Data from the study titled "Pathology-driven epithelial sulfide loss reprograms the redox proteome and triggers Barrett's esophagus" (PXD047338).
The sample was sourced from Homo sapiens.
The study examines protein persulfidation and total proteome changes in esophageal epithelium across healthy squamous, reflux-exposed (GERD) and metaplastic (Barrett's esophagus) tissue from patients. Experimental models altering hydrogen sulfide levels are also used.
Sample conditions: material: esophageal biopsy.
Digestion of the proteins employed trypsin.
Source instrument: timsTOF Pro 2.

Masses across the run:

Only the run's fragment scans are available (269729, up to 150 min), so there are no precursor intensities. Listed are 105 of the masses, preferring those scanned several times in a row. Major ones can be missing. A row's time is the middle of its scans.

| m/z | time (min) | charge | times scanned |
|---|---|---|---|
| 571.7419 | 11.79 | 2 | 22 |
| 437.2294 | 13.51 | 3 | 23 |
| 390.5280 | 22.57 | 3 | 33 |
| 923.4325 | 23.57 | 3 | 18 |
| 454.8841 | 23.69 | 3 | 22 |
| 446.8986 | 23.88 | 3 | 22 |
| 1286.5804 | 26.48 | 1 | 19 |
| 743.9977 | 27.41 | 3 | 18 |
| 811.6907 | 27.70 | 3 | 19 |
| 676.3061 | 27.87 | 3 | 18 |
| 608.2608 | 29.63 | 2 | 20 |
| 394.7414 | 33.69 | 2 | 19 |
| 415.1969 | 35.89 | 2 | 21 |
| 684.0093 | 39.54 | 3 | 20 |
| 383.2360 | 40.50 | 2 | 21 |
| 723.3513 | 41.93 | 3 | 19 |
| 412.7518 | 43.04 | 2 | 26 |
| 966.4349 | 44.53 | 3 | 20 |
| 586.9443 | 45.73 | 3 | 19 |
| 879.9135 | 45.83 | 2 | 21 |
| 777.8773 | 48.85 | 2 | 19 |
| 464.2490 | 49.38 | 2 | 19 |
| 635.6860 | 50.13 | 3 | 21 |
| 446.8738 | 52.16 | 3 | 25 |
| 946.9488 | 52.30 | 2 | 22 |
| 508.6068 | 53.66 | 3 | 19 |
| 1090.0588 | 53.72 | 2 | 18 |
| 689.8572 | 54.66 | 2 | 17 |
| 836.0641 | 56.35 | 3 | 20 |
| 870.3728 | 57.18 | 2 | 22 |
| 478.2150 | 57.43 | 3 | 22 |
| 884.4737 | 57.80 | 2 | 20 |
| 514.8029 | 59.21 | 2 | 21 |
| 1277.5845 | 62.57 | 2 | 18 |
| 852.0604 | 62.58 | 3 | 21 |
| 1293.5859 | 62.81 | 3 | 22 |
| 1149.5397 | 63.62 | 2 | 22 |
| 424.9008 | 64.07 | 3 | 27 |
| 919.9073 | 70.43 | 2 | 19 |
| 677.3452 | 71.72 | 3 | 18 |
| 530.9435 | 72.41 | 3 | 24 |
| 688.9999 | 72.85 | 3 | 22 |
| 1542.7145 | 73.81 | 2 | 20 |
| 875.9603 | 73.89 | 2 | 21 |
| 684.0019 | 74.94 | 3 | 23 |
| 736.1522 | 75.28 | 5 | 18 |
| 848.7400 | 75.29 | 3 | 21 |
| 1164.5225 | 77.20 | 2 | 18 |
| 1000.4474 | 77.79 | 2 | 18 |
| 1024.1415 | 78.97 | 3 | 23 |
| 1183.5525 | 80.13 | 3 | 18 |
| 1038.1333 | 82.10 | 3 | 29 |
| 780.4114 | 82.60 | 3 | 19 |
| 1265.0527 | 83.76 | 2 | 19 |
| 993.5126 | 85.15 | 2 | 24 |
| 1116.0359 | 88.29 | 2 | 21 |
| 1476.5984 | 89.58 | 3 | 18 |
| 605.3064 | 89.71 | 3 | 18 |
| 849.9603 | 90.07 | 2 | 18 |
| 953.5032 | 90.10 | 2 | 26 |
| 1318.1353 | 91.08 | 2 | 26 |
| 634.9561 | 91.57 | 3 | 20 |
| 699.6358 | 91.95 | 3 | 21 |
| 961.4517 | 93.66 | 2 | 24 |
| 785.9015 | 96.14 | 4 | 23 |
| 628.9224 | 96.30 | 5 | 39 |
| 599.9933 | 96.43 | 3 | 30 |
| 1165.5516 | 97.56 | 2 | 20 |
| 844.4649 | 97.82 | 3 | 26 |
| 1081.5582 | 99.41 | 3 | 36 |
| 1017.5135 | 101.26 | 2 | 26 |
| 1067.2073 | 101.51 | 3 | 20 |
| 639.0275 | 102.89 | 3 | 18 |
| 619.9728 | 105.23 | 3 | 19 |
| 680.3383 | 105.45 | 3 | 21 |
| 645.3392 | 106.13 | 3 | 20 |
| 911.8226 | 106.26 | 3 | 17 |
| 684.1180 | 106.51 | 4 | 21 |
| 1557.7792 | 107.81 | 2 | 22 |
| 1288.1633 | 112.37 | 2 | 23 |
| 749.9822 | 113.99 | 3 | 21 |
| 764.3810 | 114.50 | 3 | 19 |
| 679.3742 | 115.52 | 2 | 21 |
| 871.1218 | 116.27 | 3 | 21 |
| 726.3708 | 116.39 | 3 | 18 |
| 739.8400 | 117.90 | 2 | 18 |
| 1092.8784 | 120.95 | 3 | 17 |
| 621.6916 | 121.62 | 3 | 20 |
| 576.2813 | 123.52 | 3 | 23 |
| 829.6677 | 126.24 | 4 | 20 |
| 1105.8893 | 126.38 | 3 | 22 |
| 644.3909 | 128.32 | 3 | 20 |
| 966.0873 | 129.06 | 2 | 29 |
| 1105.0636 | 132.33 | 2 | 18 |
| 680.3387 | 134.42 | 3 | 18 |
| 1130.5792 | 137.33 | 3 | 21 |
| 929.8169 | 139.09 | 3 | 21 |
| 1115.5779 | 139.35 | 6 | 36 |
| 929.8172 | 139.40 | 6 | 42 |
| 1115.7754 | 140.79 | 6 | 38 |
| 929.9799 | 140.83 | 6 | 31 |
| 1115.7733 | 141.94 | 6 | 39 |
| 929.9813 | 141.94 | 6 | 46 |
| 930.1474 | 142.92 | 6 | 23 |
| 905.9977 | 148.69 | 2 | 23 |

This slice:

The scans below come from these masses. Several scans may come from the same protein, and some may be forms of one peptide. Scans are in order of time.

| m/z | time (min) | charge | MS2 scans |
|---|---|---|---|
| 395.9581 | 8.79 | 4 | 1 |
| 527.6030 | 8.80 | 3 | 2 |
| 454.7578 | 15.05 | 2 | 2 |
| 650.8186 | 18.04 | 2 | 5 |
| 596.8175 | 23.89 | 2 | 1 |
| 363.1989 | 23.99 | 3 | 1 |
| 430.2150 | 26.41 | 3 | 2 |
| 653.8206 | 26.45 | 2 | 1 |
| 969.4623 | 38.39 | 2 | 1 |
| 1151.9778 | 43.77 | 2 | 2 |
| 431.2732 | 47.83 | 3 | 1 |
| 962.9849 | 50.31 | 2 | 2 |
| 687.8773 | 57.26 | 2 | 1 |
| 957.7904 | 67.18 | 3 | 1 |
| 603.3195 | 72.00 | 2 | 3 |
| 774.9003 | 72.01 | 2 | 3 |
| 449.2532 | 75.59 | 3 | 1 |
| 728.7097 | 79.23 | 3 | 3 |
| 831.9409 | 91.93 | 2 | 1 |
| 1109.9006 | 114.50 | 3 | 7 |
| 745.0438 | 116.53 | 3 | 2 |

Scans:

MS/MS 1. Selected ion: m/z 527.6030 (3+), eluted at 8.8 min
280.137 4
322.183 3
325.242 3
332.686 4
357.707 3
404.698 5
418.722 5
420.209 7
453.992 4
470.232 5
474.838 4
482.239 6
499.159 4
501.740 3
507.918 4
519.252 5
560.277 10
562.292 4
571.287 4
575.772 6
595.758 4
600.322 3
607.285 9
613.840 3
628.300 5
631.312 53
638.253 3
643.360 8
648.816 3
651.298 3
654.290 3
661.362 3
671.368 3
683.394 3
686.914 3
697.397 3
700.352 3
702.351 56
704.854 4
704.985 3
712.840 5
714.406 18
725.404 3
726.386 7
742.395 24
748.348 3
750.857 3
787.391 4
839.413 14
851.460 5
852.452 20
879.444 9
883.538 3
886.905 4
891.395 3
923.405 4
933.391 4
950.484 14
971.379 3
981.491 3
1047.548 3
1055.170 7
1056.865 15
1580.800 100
Identified fragments: 560.28 [y4], 631.31 [y5 +A], 702.35 [y6 +A], 839.41 [y7 +H], 420.21 [y7²⁺], 981.49 [y9 +AA], 648.82 [y11²⁺ +WE], 600.32 [b4], 671.37 [b5 +A], 742.40 [b6 +A], 879.44 [b7 +H], 950.48 [b8 +A], 482.24 [y9-H2O²⁺], 714.41 [a6], 851.46 [a7], 1580.80 [prec], 280.14 [int(AAH)]
Top candidate: RKWEAAHAAEQQR (near certain, 99%)
Protein: Isoform 2 of HLA class I histocompatibility antigen, A alpha chain (HLA-A, P04439-2)

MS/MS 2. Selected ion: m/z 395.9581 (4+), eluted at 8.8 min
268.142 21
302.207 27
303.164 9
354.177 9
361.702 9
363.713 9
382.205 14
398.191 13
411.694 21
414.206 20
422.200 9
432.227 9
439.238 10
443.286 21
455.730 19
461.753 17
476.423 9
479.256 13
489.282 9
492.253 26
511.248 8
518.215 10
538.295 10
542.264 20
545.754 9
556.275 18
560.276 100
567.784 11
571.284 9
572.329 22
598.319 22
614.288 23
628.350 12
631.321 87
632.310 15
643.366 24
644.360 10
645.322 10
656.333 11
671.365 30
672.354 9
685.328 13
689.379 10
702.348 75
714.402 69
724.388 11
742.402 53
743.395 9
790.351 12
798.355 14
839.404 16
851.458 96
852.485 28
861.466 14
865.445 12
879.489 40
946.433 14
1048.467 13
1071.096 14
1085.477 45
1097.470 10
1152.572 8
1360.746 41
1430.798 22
Same neutral mass as scan 1, in a different charge state and at about the same time. Shared peaks include that scan's b5, b6, y4, y5, y6 and y7.
Identified fragments: 560.28 [y4], 631.32 [y5 +A], 702.35 [y6 +A], 839.40 [y7 +H], 455.73 [y8²⁺ +A], 671.37 [b5], 742.40 [b6 +A], 414.21 [y3-NH3], 542.26 [y4-H2O], 614.29 [y5-NH3], 685.33 [y6-NH3], 411.69 [y7-NH3²⁺], 724.39 [b6-H2O], 443.29 [a3], 643.37 [a5], 714.40 [a6]
Top candidate: RKWEAAHAAEQQR (very likely, 90%)
Protein: Isoform 2 of HLA class I histocompatibility antigen, A alpha chain (HLA-A, P04439-2)

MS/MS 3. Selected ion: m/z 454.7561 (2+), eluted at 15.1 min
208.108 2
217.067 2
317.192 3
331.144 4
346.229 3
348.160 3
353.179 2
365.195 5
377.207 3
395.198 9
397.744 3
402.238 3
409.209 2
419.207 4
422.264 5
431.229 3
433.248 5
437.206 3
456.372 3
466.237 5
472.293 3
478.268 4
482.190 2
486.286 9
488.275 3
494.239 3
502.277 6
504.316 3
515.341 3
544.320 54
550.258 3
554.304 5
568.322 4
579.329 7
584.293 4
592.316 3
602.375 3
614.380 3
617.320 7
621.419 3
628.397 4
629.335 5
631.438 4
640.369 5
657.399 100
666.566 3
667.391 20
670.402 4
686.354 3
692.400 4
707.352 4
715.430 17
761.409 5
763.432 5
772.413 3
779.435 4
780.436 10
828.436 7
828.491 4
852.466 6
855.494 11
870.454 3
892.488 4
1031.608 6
Identified fragments: 317.19 [y3 +AAR], 431.23 [y4 +N], 544.32 [y5 +L], 657.40 [y6 +L], 365.20 [b3 +NHL], 478.27 [b4 +L], 592.32 [b5 +N], 640.37 [y6-NH3], 348.16 [b3-NH3]
Top candidate: NHLLNAAR (near certain, 98%)
Protein: Ankyrin repeat domain-containing protein 35 (ANKRD35, Q8N283)

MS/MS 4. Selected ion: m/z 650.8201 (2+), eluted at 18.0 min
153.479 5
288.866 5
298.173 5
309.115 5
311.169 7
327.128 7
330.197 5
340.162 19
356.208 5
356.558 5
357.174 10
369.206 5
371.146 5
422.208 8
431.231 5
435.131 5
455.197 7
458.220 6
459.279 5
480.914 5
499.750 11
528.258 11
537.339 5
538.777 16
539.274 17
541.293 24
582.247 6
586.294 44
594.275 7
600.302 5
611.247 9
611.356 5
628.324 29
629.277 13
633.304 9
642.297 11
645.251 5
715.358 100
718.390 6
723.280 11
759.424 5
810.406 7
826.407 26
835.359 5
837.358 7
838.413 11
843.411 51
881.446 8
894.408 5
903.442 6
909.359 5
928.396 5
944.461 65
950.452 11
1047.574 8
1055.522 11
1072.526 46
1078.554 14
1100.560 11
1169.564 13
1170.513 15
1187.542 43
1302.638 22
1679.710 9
Identified fragments: 541.29 [y5], 628.32 [y6 +S], 715.36 [y7 +S], 843.41 [y8 +Q], 422.21 [y8²⁺], 944.46 [y9 +T], 1072.53 [y11 +GA], 1187.54 [y12 +D], 594.28 [y12²⁺], 357.17 [b4], 458.22 [b5 +T], 1170.51 [y12-NH3], 642.30 [prec-NH3²⁺]
Top candidate: IDGATQSSPAEPK (near certain, 99%)
Protein: Leucine-rich repeat flightless-interacting protein 1 (LRRFIP1, Q32MZ4)

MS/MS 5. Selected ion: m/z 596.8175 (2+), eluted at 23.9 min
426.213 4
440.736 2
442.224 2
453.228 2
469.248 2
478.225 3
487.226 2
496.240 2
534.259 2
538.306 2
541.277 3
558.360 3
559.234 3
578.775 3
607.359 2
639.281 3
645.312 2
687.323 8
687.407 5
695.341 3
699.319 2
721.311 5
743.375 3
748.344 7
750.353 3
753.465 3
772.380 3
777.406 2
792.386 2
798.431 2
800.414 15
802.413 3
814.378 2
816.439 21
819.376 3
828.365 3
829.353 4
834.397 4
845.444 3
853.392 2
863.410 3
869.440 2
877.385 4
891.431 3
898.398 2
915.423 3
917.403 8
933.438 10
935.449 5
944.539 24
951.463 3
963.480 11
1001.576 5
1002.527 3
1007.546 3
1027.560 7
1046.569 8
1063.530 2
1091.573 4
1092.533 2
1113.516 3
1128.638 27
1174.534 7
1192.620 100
Identified fragments: 558.36 [y5], 687.41 [y6 +E], 816.44 [y7 +E], 944.54 [y8 +K], 748.34 [b6], 933.44 [b8 +NA], 798.43 [y7-H2O], 1027.56 [y9-H2O], 869.44 [b8-CH4SO], 915.42 [b8-H2O], 1192.62 [prec]
Top candidate: M(+15.99)TKEELNALK (near certain, 99%)
Protein: Leucine-rich repeat flightless-interacting protein 1 (LRRFIP1, Q32MZ4)

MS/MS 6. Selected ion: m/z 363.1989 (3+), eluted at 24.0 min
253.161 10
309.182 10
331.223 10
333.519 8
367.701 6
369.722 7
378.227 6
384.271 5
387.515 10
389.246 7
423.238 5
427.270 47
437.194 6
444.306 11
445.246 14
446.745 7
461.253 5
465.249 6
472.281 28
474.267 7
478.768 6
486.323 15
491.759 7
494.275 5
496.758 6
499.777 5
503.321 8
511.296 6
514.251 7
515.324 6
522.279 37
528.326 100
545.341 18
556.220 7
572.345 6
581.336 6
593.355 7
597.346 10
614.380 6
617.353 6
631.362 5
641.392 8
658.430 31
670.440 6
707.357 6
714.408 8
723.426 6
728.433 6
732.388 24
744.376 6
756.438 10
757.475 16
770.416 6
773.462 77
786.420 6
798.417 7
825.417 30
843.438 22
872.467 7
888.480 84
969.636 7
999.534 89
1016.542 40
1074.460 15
Identified fragments: 331.22 [y2 +RR], 444.31 [y3 +L], 545.34 [y4 +T], 658.43 [y5 +L], 773.46 [y6 +D], 888.48 [y7 +D], 1016.54 [y8 +Q], 427.27 [y3-NH3], 528.33 [y4-NH3], 756.44 [y6-NH3], 378.23 [y6-H2O²⁺], 999.53 [y8-NH3], 499.78 [y8-H2O²⁺]
Top candidate: AQDDLTLRR (near certain, 99%)
Protein: RelA-associated inhibitor (PPP1R13L, Q8WUF5)

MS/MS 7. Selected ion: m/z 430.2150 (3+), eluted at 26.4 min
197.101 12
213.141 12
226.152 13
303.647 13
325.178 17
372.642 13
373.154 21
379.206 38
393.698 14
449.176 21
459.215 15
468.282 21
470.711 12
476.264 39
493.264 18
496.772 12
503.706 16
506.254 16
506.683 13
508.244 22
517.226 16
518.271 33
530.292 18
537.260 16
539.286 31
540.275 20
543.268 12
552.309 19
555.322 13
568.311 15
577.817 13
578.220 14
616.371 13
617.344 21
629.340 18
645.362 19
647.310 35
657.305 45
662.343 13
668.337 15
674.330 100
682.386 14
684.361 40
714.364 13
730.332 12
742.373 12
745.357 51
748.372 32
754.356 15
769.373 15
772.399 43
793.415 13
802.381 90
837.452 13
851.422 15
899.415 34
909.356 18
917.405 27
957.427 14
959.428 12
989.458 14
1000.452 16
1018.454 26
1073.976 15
Identified fragments: 379.21 [y3 +FGR], 476.26 [y4 +P], 674.33 [y6 +DT(-18.01)], 745.36 [y7 +A], 802.38 [y8 +G], 917.41 [y9 +D], 459.22 [y9²⁺], 1018.45 [y10 +T], 730.33 [b8], 657.31 [y6-NH3], 1000.45 [y10-H2O]
Top candidate: KAATDGADT(-18.01)PFGR (very likely, 85%); alternatively something else (long shot, 15%)
Protein: RelA-associated inhibitor (PPP1R13L, Q8WUF5)

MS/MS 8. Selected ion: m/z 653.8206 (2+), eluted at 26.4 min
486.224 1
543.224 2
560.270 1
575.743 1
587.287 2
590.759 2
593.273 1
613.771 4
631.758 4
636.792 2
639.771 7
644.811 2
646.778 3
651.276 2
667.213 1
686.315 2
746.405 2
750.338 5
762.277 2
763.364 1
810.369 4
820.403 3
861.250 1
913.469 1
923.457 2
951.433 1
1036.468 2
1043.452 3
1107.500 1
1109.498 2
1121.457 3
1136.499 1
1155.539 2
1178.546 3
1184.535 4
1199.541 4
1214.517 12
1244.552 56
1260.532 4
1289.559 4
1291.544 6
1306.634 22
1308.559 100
Against scan 7, this peptide measures about 18.00 Da heavier. Shifted by that mass: scan 7's y7 to 763.36, y8 to 820.40, y10 to 1036.47.
Identified fragments: 763.36 [y7], 820.40 [y8 +G], 1036.47 [y10 +TD], 1107.50 [y11 +A], 1178.55 [y12 +A], 644.81 [prec-H2O²⁺], 1306.63 [prec]
Top candidate: KAATDGADTPFGR (very likely, 90%)
Protein: RelA-associated inhibitor (PPP1R13L, Q8WUF5)

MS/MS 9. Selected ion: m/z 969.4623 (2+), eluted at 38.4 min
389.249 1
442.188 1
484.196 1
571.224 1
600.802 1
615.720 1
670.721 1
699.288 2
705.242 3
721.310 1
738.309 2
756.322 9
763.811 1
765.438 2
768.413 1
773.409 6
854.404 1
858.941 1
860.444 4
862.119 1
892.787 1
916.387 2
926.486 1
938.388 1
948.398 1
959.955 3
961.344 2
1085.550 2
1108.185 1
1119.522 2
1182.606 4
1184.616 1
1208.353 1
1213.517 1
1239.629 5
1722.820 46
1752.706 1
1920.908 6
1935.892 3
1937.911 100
Identified fragments: 389.25 [y3 +TIR], 773.41 [y7], 860.44 [y8 +S], 1085.55 [y10 +PQ], 1182.61 [y11 +P], 1239.63 [y12 +G], 1722.82 [y16], 442.19 [b4], 699.29 [b6 +EQ], 756.32 [b7 +G], 738.31 [b7-H2O], 1937.91 [prec]
Top candidate: SQPEEQGPPQSPASETIR (very likely, 90%)
Protein: Ankyrin repeat domain-containing protein 35 (ANKRD35, Q8N283)

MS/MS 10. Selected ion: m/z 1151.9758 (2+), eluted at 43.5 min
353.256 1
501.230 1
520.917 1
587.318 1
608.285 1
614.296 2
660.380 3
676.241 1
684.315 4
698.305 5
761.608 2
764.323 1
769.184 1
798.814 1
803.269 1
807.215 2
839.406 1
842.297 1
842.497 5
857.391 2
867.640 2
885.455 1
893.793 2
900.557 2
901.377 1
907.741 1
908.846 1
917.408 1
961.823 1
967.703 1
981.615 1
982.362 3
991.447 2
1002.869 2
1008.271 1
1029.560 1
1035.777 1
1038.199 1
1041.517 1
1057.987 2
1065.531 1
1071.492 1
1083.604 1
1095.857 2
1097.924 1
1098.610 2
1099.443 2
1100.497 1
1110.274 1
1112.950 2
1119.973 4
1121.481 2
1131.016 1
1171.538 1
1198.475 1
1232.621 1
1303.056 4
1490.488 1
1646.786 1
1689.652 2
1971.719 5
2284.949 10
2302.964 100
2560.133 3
Identified fragments: 1198.48 [y10], 1689.65 [y14], 501.23 [b6], 857.39 [b9 +LEN], 839.41 [b9-H2O], 2302.96 [prec]
Top candidate: GGSGELLENTM(+15.99)EAM(+31.99)ENSMAQR (long shot, 15%); alternatively GGSGELLENTMEAM(+31.99)ENSM(+15.99)AQR (long shot, 15%); alternatively GGSGELLENTM(+15.99)EAMENSM(+31.99)AQR (long shot, 5%); alternatively something else (likely, 65%)
Protein: Lysophospholipase D GDPD3 (GDPD3, Q7L5L3), if the peptide is right

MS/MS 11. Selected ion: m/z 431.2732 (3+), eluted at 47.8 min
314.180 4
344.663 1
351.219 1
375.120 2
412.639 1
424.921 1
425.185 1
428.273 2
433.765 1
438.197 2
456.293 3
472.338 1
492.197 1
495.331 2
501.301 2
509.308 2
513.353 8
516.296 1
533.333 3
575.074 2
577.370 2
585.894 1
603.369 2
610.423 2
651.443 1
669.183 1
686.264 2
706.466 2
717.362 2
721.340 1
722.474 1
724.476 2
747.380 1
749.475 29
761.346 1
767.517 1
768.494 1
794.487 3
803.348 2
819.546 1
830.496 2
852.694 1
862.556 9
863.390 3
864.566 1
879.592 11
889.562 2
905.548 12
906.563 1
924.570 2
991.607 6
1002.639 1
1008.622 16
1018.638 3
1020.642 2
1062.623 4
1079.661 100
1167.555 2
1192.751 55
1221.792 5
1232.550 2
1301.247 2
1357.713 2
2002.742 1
Identified fragments: 513.35 [y4], 879.59 [y7 +IPR], 1008.62 [y8 +E], 1079.66 [y9 +A], 1192.75 [y10 +L], 749.48 [y6-NH3], 862.56 [y7-NH3], 991.61 [y8-NH3], 1062.62 [y9-NH3]
Top candidate: VLAEIPRPLKR (very likely, 90%)
Protein: RelA-associated inhibitor (PPP1R13L, Q8WUF5)

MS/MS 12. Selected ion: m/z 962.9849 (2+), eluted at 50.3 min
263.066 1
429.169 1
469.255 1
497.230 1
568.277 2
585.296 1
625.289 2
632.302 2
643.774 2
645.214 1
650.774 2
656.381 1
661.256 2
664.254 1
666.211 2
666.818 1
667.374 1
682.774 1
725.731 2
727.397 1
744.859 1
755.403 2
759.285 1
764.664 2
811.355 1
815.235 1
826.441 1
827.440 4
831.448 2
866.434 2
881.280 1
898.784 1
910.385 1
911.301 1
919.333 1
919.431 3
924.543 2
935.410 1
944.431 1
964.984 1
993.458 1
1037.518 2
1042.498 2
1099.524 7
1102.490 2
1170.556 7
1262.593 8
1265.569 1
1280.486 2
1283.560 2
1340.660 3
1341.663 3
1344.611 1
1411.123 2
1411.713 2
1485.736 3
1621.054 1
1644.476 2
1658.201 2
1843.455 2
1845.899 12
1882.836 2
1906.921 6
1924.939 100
Identified fragments: 1042.50 [y14], 1099.52 [y15 +G], 1170.56 [y16 +A], 1340.66 [y18 +GL], 1411.71 [y19 +A], 585.30 [b7], 755.40 [b9 +GL], 826.44 [b10 +A], 497.23 [b6-NH3], 568.28 [b7-NH3], 625.29 [b8-NH3], 866.43 [b11-NH3], 1924.94 [prec], 1341.66 [y18 iso1]
Top candidate: QGASGIAGLAGPGGGSGAAAGAGGR (very likely, 90%)
Protein: TMF-regulated nuclear protein 1 (TRNP1, Q6NT89)

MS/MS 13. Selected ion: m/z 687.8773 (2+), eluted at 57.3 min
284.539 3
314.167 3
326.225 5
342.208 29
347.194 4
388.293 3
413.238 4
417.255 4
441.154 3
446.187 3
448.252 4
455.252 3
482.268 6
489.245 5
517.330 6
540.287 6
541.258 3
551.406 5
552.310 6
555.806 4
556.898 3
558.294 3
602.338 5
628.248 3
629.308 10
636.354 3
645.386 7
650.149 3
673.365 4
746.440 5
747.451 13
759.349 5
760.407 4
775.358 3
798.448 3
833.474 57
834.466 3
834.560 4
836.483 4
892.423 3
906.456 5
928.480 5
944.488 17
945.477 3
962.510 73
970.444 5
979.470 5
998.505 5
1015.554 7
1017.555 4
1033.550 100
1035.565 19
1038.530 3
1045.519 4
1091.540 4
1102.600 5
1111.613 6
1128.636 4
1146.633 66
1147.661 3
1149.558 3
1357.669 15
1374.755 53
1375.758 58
Identified fragments: 388.29 [y3 +LKK], 517.33 [y4 +E], 645.39 [y5 +Q], 746.44 [y6 +T], 833.47 [y7 +S], 962.51 [y8 +E], 1033.55 [y9 +A], 1146.63 [y10 +L], 342.21 [b3 +DLL], 413.24 [b4 +A], 629.31 [b6 +ES], 944.49 [y8-H2O], 945.48 [y8-NH3], 1015.55 [y9-H2O], 1128.64 [y10-H2O], 970.44 [b9-NH3], 446.19 [int(ESTQ)]
Top candidate: DLLAESTQELKK (near certain, 99%)
Protein: Ankyrin repeat domain-containing protein 35 (ANKRD35, Q8N283)

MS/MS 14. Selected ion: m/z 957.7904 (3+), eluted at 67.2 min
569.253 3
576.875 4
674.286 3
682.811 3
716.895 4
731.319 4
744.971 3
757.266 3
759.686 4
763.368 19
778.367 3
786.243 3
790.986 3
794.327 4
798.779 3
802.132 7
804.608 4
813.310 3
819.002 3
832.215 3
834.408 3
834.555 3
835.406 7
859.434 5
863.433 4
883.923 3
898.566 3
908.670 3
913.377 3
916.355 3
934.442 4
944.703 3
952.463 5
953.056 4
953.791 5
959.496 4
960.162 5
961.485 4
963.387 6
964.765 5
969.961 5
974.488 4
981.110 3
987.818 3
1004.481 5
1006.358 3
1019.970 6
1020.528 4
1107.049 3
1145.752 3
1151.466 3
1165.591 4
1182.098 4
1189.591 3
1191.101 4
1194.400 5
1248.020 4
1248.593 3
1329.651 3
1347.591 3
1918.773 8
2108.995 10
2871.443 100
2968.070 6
Identified fragments: -
Top candidate: no peptide assigned

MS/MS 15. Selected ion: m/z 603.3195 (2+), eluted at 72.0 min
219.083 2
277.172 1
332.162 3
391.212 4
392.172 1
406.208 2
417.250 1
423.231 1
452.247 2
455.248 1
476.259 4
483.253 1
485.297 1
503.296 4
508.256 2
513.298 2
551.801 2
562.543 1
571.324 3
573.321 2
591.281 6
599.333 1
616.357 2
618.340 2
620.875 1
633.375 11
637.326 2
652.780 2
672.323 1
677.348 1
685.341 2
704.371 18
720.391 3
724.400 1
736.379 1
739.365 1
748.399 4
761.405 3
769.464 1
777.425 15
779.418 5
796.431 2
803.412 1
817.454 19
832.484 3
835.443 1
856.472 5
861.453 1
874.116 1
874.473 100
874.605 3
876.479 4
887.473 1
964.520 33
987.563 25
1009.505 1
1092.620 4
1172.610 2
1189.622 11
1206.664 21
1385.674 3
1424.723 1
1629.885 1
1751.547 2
Identified fragments: 423.23 [y3 +FTR], 633.38 [y5 +PL], 720.39 [y6 +S], 777.43 [y7 +G], 874.47 [y8 +P], 987.56 [y9 +L], 219.08 [b2 +AM(+15.99)], 332.16 [b3 +L], 406.21 [y3-NH3], 616.36 [y5-NH3], 856.47 [y8-H2O], 571.32 [prec-CH4SO²⁺], 452.25 [int(PGSPL)]
Top candidate: AM(+15.99)LPGSPLFTR (near certain, 99%)
Protein: RelA-associated inhibitor (PPP1R13L, Q8WUF5)
Looks chimeric with: NKFLIDGFPR, charge 2, m/z 603.83; its peaks: 476.26 [y4], 503.30 [b4], 704.37 [y6], 817.45 [y7], 964.52 [y8], 1092.62 [y9]

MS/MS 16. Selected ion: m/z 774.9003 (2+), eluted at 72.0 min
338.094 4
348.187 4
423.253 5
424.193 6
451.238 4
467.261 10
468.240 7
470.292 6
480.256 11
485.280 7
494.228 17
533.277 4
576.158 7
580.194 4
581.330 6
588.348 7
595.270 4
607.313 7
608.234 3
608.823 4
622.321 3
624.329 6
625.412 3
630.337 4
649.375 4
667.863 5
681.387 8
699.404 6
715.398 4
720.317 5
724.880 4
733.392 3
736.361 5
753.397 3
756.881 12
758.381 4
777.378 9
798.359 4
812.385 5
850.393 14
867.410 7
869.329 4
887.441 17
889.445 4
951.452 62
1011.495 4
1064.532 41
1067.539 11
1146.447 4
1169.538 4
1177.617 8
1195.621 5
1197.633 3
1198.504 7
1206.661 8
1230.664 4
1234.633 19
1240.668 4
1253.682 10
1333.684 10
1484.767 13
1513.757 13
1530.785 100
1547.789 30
Identified fragments: 494.23 [y4], 607.31 [y5 +L], 736.36 [y6 +E], 850.39 [y7 +N], 951.45 [y8 +T], 1064.53 [y9 +L], 1177.62 [y10 +L], 1234.63 [y11 +G], 1333.68 [y12 +V], 485.28 [b5], 699.40 [b7 +LT], 608.82 [y11-H2O²⁺], 467.26 [b5-H2O], 468.24 [b5-NH3], 581.33 [b6-NH3], 681.39 [b7-H2O]
Top candidate: QSVGLLTNELAM(+15.99)EK (near certain, 99%)
Protein: Ankyrin repeat domain-containing protein 35 (ANKRD35, Q8N283)

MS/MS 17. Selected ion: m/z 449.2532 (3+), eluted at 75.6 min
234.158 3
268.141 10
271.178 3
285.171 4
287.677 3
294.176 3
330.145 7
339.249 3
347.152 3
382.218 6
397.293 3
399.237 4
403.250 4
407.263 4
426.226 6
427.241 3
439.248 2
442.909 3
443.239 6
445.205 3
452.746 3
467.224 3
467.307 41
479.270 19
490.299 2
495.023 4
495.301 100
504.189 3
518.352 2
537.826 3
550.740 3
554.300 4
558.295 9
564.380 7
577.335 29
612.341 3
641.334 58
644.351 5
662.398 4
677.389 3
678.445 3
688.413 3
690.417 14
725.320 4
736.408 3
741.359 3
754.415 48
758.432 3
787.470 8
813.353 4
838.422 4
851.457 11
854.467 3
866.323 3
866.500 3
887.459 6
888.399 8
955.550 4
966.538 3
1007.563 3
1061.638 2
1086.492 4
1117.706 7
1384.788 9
Identified fragments: 294.18 [y2 +FK], 407.26 [y3 +I], 554.30 [y4 +M(+15.99)], 641.33 [y5 +S], 754.42 [y6 +L], 851.46 [y7 +P], 285.17 [b2 +QR], 382.22 [b3 +P], 495.30 [b4 +I], 490.30 [y4-CH4SO], 577.34 [y5-CH4SO], 690.42 [y6-CH4SO], 736.41 [y6-H2O], 787.47 [y7-CH4SO], 268.14 [b2-NH3], 287.68 [b5-H2O²⁺], 688.41 [b6-NH3], 467.31 [a4], 558.30 [int(PLSM(+15.99)I)]
Top candidate: QRPIPLSM(+15.99)IFK (very likely, 90%)
Protein: RelA-associated inhibitor (PPP1R13L, Q8WUF5)

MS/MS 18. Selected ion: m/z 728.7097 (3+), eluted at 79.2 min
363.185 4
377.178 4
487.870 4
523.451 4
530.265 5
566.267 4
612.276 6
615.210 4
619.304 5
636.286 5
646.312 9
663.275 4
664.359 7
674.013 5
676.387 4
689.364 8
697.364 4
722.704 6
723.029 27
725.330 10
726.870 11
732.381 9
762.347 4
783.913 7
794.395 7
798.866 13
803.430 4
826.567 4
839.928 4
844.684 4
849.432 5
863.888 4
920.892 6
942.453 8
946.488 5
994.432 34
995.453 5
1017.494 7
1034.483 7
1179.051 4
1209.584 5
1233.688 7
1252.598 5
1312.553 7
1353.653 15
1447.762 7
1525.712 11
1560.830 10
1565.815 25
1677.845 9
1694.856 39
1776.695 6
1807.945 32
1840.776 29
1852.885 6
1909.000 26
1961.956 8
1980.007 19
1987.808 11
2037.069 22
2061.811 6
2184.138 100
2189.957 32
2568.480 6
Identified fragments: 794.40 [y7], 1252.60 [y11], 1353.65 [y12 +T], 726.87 [y13²⁺ +V], 1565.82 [y14 +I], 1694.86 [y15 +E], 1807.95 [y16 +L], 1909.00 [y17 +T], 1980.01 [y18 +A], 2037.07 [y19 +G], 377.18 [b4], 619.30 [b6 +LE], 732.38 [b7 +I], 1677.85 [y15-NH3], 946.49 [y17-NH3²⁺], 722.70 [prec-H2O³⁺], 723.03 [prec-NH3³⁺]
Top candidate: FGATLEIVTDKSQEGSQFVK (near certain, 99%)
Protein: Eukaryotic peptide chain release factor subunit 1 (ETF1, P62495)

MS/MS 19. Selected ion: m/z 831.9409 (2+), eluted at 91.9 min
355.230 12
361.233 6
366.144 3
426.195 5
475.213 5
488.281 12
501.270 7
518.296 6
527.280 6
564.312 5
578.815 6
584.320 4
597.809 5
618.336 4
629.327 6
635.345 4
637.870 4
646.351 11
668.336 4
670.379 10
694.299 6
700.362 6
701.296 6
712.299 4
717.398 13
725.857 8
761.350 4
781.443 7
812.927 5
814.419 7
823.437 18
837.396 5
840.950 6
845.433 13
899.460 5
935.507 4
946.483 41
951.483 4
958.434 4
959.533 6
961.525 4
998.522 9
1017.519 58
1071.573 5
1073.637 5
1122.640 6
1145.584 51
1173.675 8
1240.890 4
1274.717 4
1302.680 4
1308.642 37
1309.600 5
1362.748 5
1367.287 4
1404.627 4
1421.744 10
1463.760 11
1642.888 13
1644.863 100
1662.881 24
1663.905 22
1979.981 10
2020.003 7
Identified fragments: 488.28 [y4], 845.43 [y7 +EEV], 946.48 [y8 +T], 1017.52 [y9 +A], 1145.58 [y10 +Q], 1308.64 [y11 +Y], 355.23 [b3 +QLL], 518.30 [b4 +Y], 646.35 [b5 +Q], 717.40 [b6 +A], 501.27 [b4-NH3], 629.33 [b5-NH3], 700.36 [b6-NH3]
Top candidate: QLLYQATEEVAELR (near certain, 99%)
Protein: Ankyrin repeat domain-containing protein 35 (ANKRD35, Q8N283)
Looks chimeric with: LSTSTTIENIEITIK, charge 2, m/z 831.96; its peaks: 959.53 [y8], 1173.68 [y10], 1274.72 [y11], 1302.68 [b12]

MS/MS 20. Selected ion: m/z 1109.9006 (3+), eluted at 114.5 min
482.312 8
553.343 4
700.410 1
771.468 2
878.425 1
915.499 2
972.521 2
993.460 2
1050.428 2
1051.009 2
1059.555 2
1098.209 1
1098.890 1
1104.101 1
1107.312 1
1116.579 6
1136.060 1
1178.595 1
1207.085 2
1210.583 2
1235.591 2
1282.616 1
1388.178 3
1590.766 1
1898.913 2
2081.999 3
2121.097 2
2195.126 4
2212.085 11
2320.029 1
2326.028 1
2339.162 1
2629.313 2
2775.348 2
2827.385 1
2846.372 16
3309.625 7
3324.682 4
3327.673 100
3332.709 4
Identified fragments: 482.31 [y4], 553.34 [y5 +A], 700.41 [y6 +F], 915.50 [y9 +GSA], 972.52 [y10 +G], 1059.56 [y11 +S], 1116.58 [y12 +G], 1210.58 [b12], 1898.91 [b20], 993.46 [b21²⁺ +S], 2212.09 [b23 +LL], 1178.60 [b25²⁺ +GS], 1207.09 [b26²⁺ +G], 1235.59 [b27²⁺ +G], 2775.35 [b30 +SAF], 1388.18 [b30²⁺], 2846.37 [b31 +A], 1590.77 [b17-NH3], 2082.00 [b22-NH3], 2339.16 [b25-NH3], 3327.67 [prec]
Top candidate: GPSPRPPATAYDAPASAFGSSLLGSGGSAFAPPLR (very likely, 90%)
Protein: RelA-associated inhibitor (PPP1R13L, Q8WUF5)

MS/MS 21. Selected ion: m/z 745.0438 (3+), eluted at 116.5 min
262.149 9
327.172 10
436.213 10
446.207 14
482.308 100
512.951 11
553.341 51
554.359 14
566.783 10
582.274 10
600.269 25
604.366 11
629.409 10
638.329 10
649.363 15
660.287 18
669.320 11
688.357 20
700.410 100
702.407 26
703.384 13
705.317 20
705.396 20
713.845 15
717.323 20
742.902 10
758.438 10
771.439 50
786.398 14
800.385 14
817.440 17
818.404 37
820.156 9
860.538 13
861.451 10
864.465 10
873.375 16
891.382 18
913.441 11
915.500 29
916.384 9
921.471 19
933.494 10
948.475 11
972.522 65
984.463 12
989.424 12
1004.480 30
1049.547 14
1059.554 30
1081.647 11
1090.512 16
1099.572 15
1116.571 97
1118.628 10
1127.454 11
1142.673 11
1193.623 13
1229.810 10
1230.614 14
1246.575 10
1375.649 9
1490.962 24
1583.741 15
Compared with scan 20, this peptide measures about 1094.57 Da lighter. Shared peaks include that scan's y4, y5, y6, y9, y10, y11 and y12.
Identified fragments: 482.31 [y4], 553.34 [y5 +A], 700.41 [y6 +F], 771.44 [y7 +A], 915.50 [y9 +GS], 972.52 [y10 +G], 1059.55 [y11 +S], 1116.57 [y12 +G], 660.29 [b7], 717.32 [b8 +G], 891.38 [b10 +SS], 1004.48 [b11 +L], 1375.65 [b16], 1099.57 [y12-NH3], 873.38 [b10-H2O]
Top candidate: DAPASAFGSSLLGSGGSAFAPPLR (near certain, 99%)
Protein: RelA-associated inhibitor (PPP1R13L, Q8WUF5)

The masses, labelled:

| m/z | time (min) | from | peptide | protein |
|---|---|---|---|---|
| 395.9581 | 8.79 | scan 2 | RKWEAAHAAEQQR | HLA-A |
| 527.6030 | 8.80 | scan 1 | RKWEAAHAAEQQR | HLA-A |
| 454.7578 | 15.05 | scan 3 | NHLLNAAR | ANKRD35 |
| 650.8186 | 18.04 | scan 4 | IDGATQSSPAEPK | LRRFIP1 |
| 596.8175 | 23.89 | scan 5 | M(+15.99)TKEELNALK | LRRFIP1 |
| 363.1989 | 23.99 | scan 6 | AQDDLTLRR | PPP1R13L |
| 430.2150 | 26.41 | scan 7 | KAATDGADT(-18.01)PFGR | PPP1R13L |
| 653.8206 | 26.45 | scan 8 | KAATDGADTPFGR | PPP1R13L |
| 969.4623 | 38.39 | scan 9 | SQPEEQGPPQSPASETIR | ANKRD35 |
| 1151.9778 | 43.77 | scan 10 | GGSGELLENTM(+15.99)EAM(+31.99)ENSMAQR (only a guess) | GDPD3, if the peptide is right |
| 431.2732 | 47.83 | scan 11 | VLAEIPRPLKR | PPP1R13L |
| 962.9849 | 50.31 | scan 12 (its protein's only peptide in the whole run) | QGASGIAGLAGPGGGSGAAAGAGGR | TRNP1 (rests on one peptide) |
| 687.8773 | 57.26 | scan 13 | DLLAESTQELKK | ANKRD35 |
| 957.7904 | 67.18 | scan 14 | no label | - |
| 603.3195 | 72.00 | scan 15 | AM(+15.99)LPGSPLFTR | PPP1R13L |
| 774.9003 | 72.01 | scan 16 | QSVGLLTNELAM(+15.99)EK | ANKRD35 |
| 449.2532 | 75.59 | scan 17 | QRPIPLSM(+15.99)IFK | PPP1R13L |
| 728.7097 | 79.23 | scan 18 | FGATLEIVTDKSQEGSQFVK | ETF1 |
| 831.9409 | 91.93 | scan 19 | QLLYQATEEVAELR | ANKRD35 |
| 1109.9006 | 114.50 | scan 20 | GPSPRPPATAYDAPASAFGSSLLGSGGSAFAPPLR | PPP1R13L |
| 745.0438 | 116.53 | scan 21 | DAPASAFGSSLLGSGGSAFAPPLR | PPP1R13L |

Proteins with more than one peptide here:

- Scans 3, 9, 13, 16 and 19: 5 peptides of Ankyrin repeat domain-containing protein 35 (ANKRD35, Q8N283). These scans cover residues 376-387, 420-437, 671-684, 812-825 and 974-981 of its 1001 residues.
- Scans 4 and 5: 2 peptides of Leucine-rich repeat flightless-interacting protein 1 (LRRFIP1, Q32MZ4). These scans cover residues 280-289 and 707-719 of its 808 residues.
- Scans 6, 7, 8, 11, 15, 17, 20 and 21: 7 peptides of RelA-associated inhibitor (PPP1R13L, Q8WUF5). These scans cover residues 87-99, 201-244, 367-377, 390-400 and 513-523 of its 828 residues.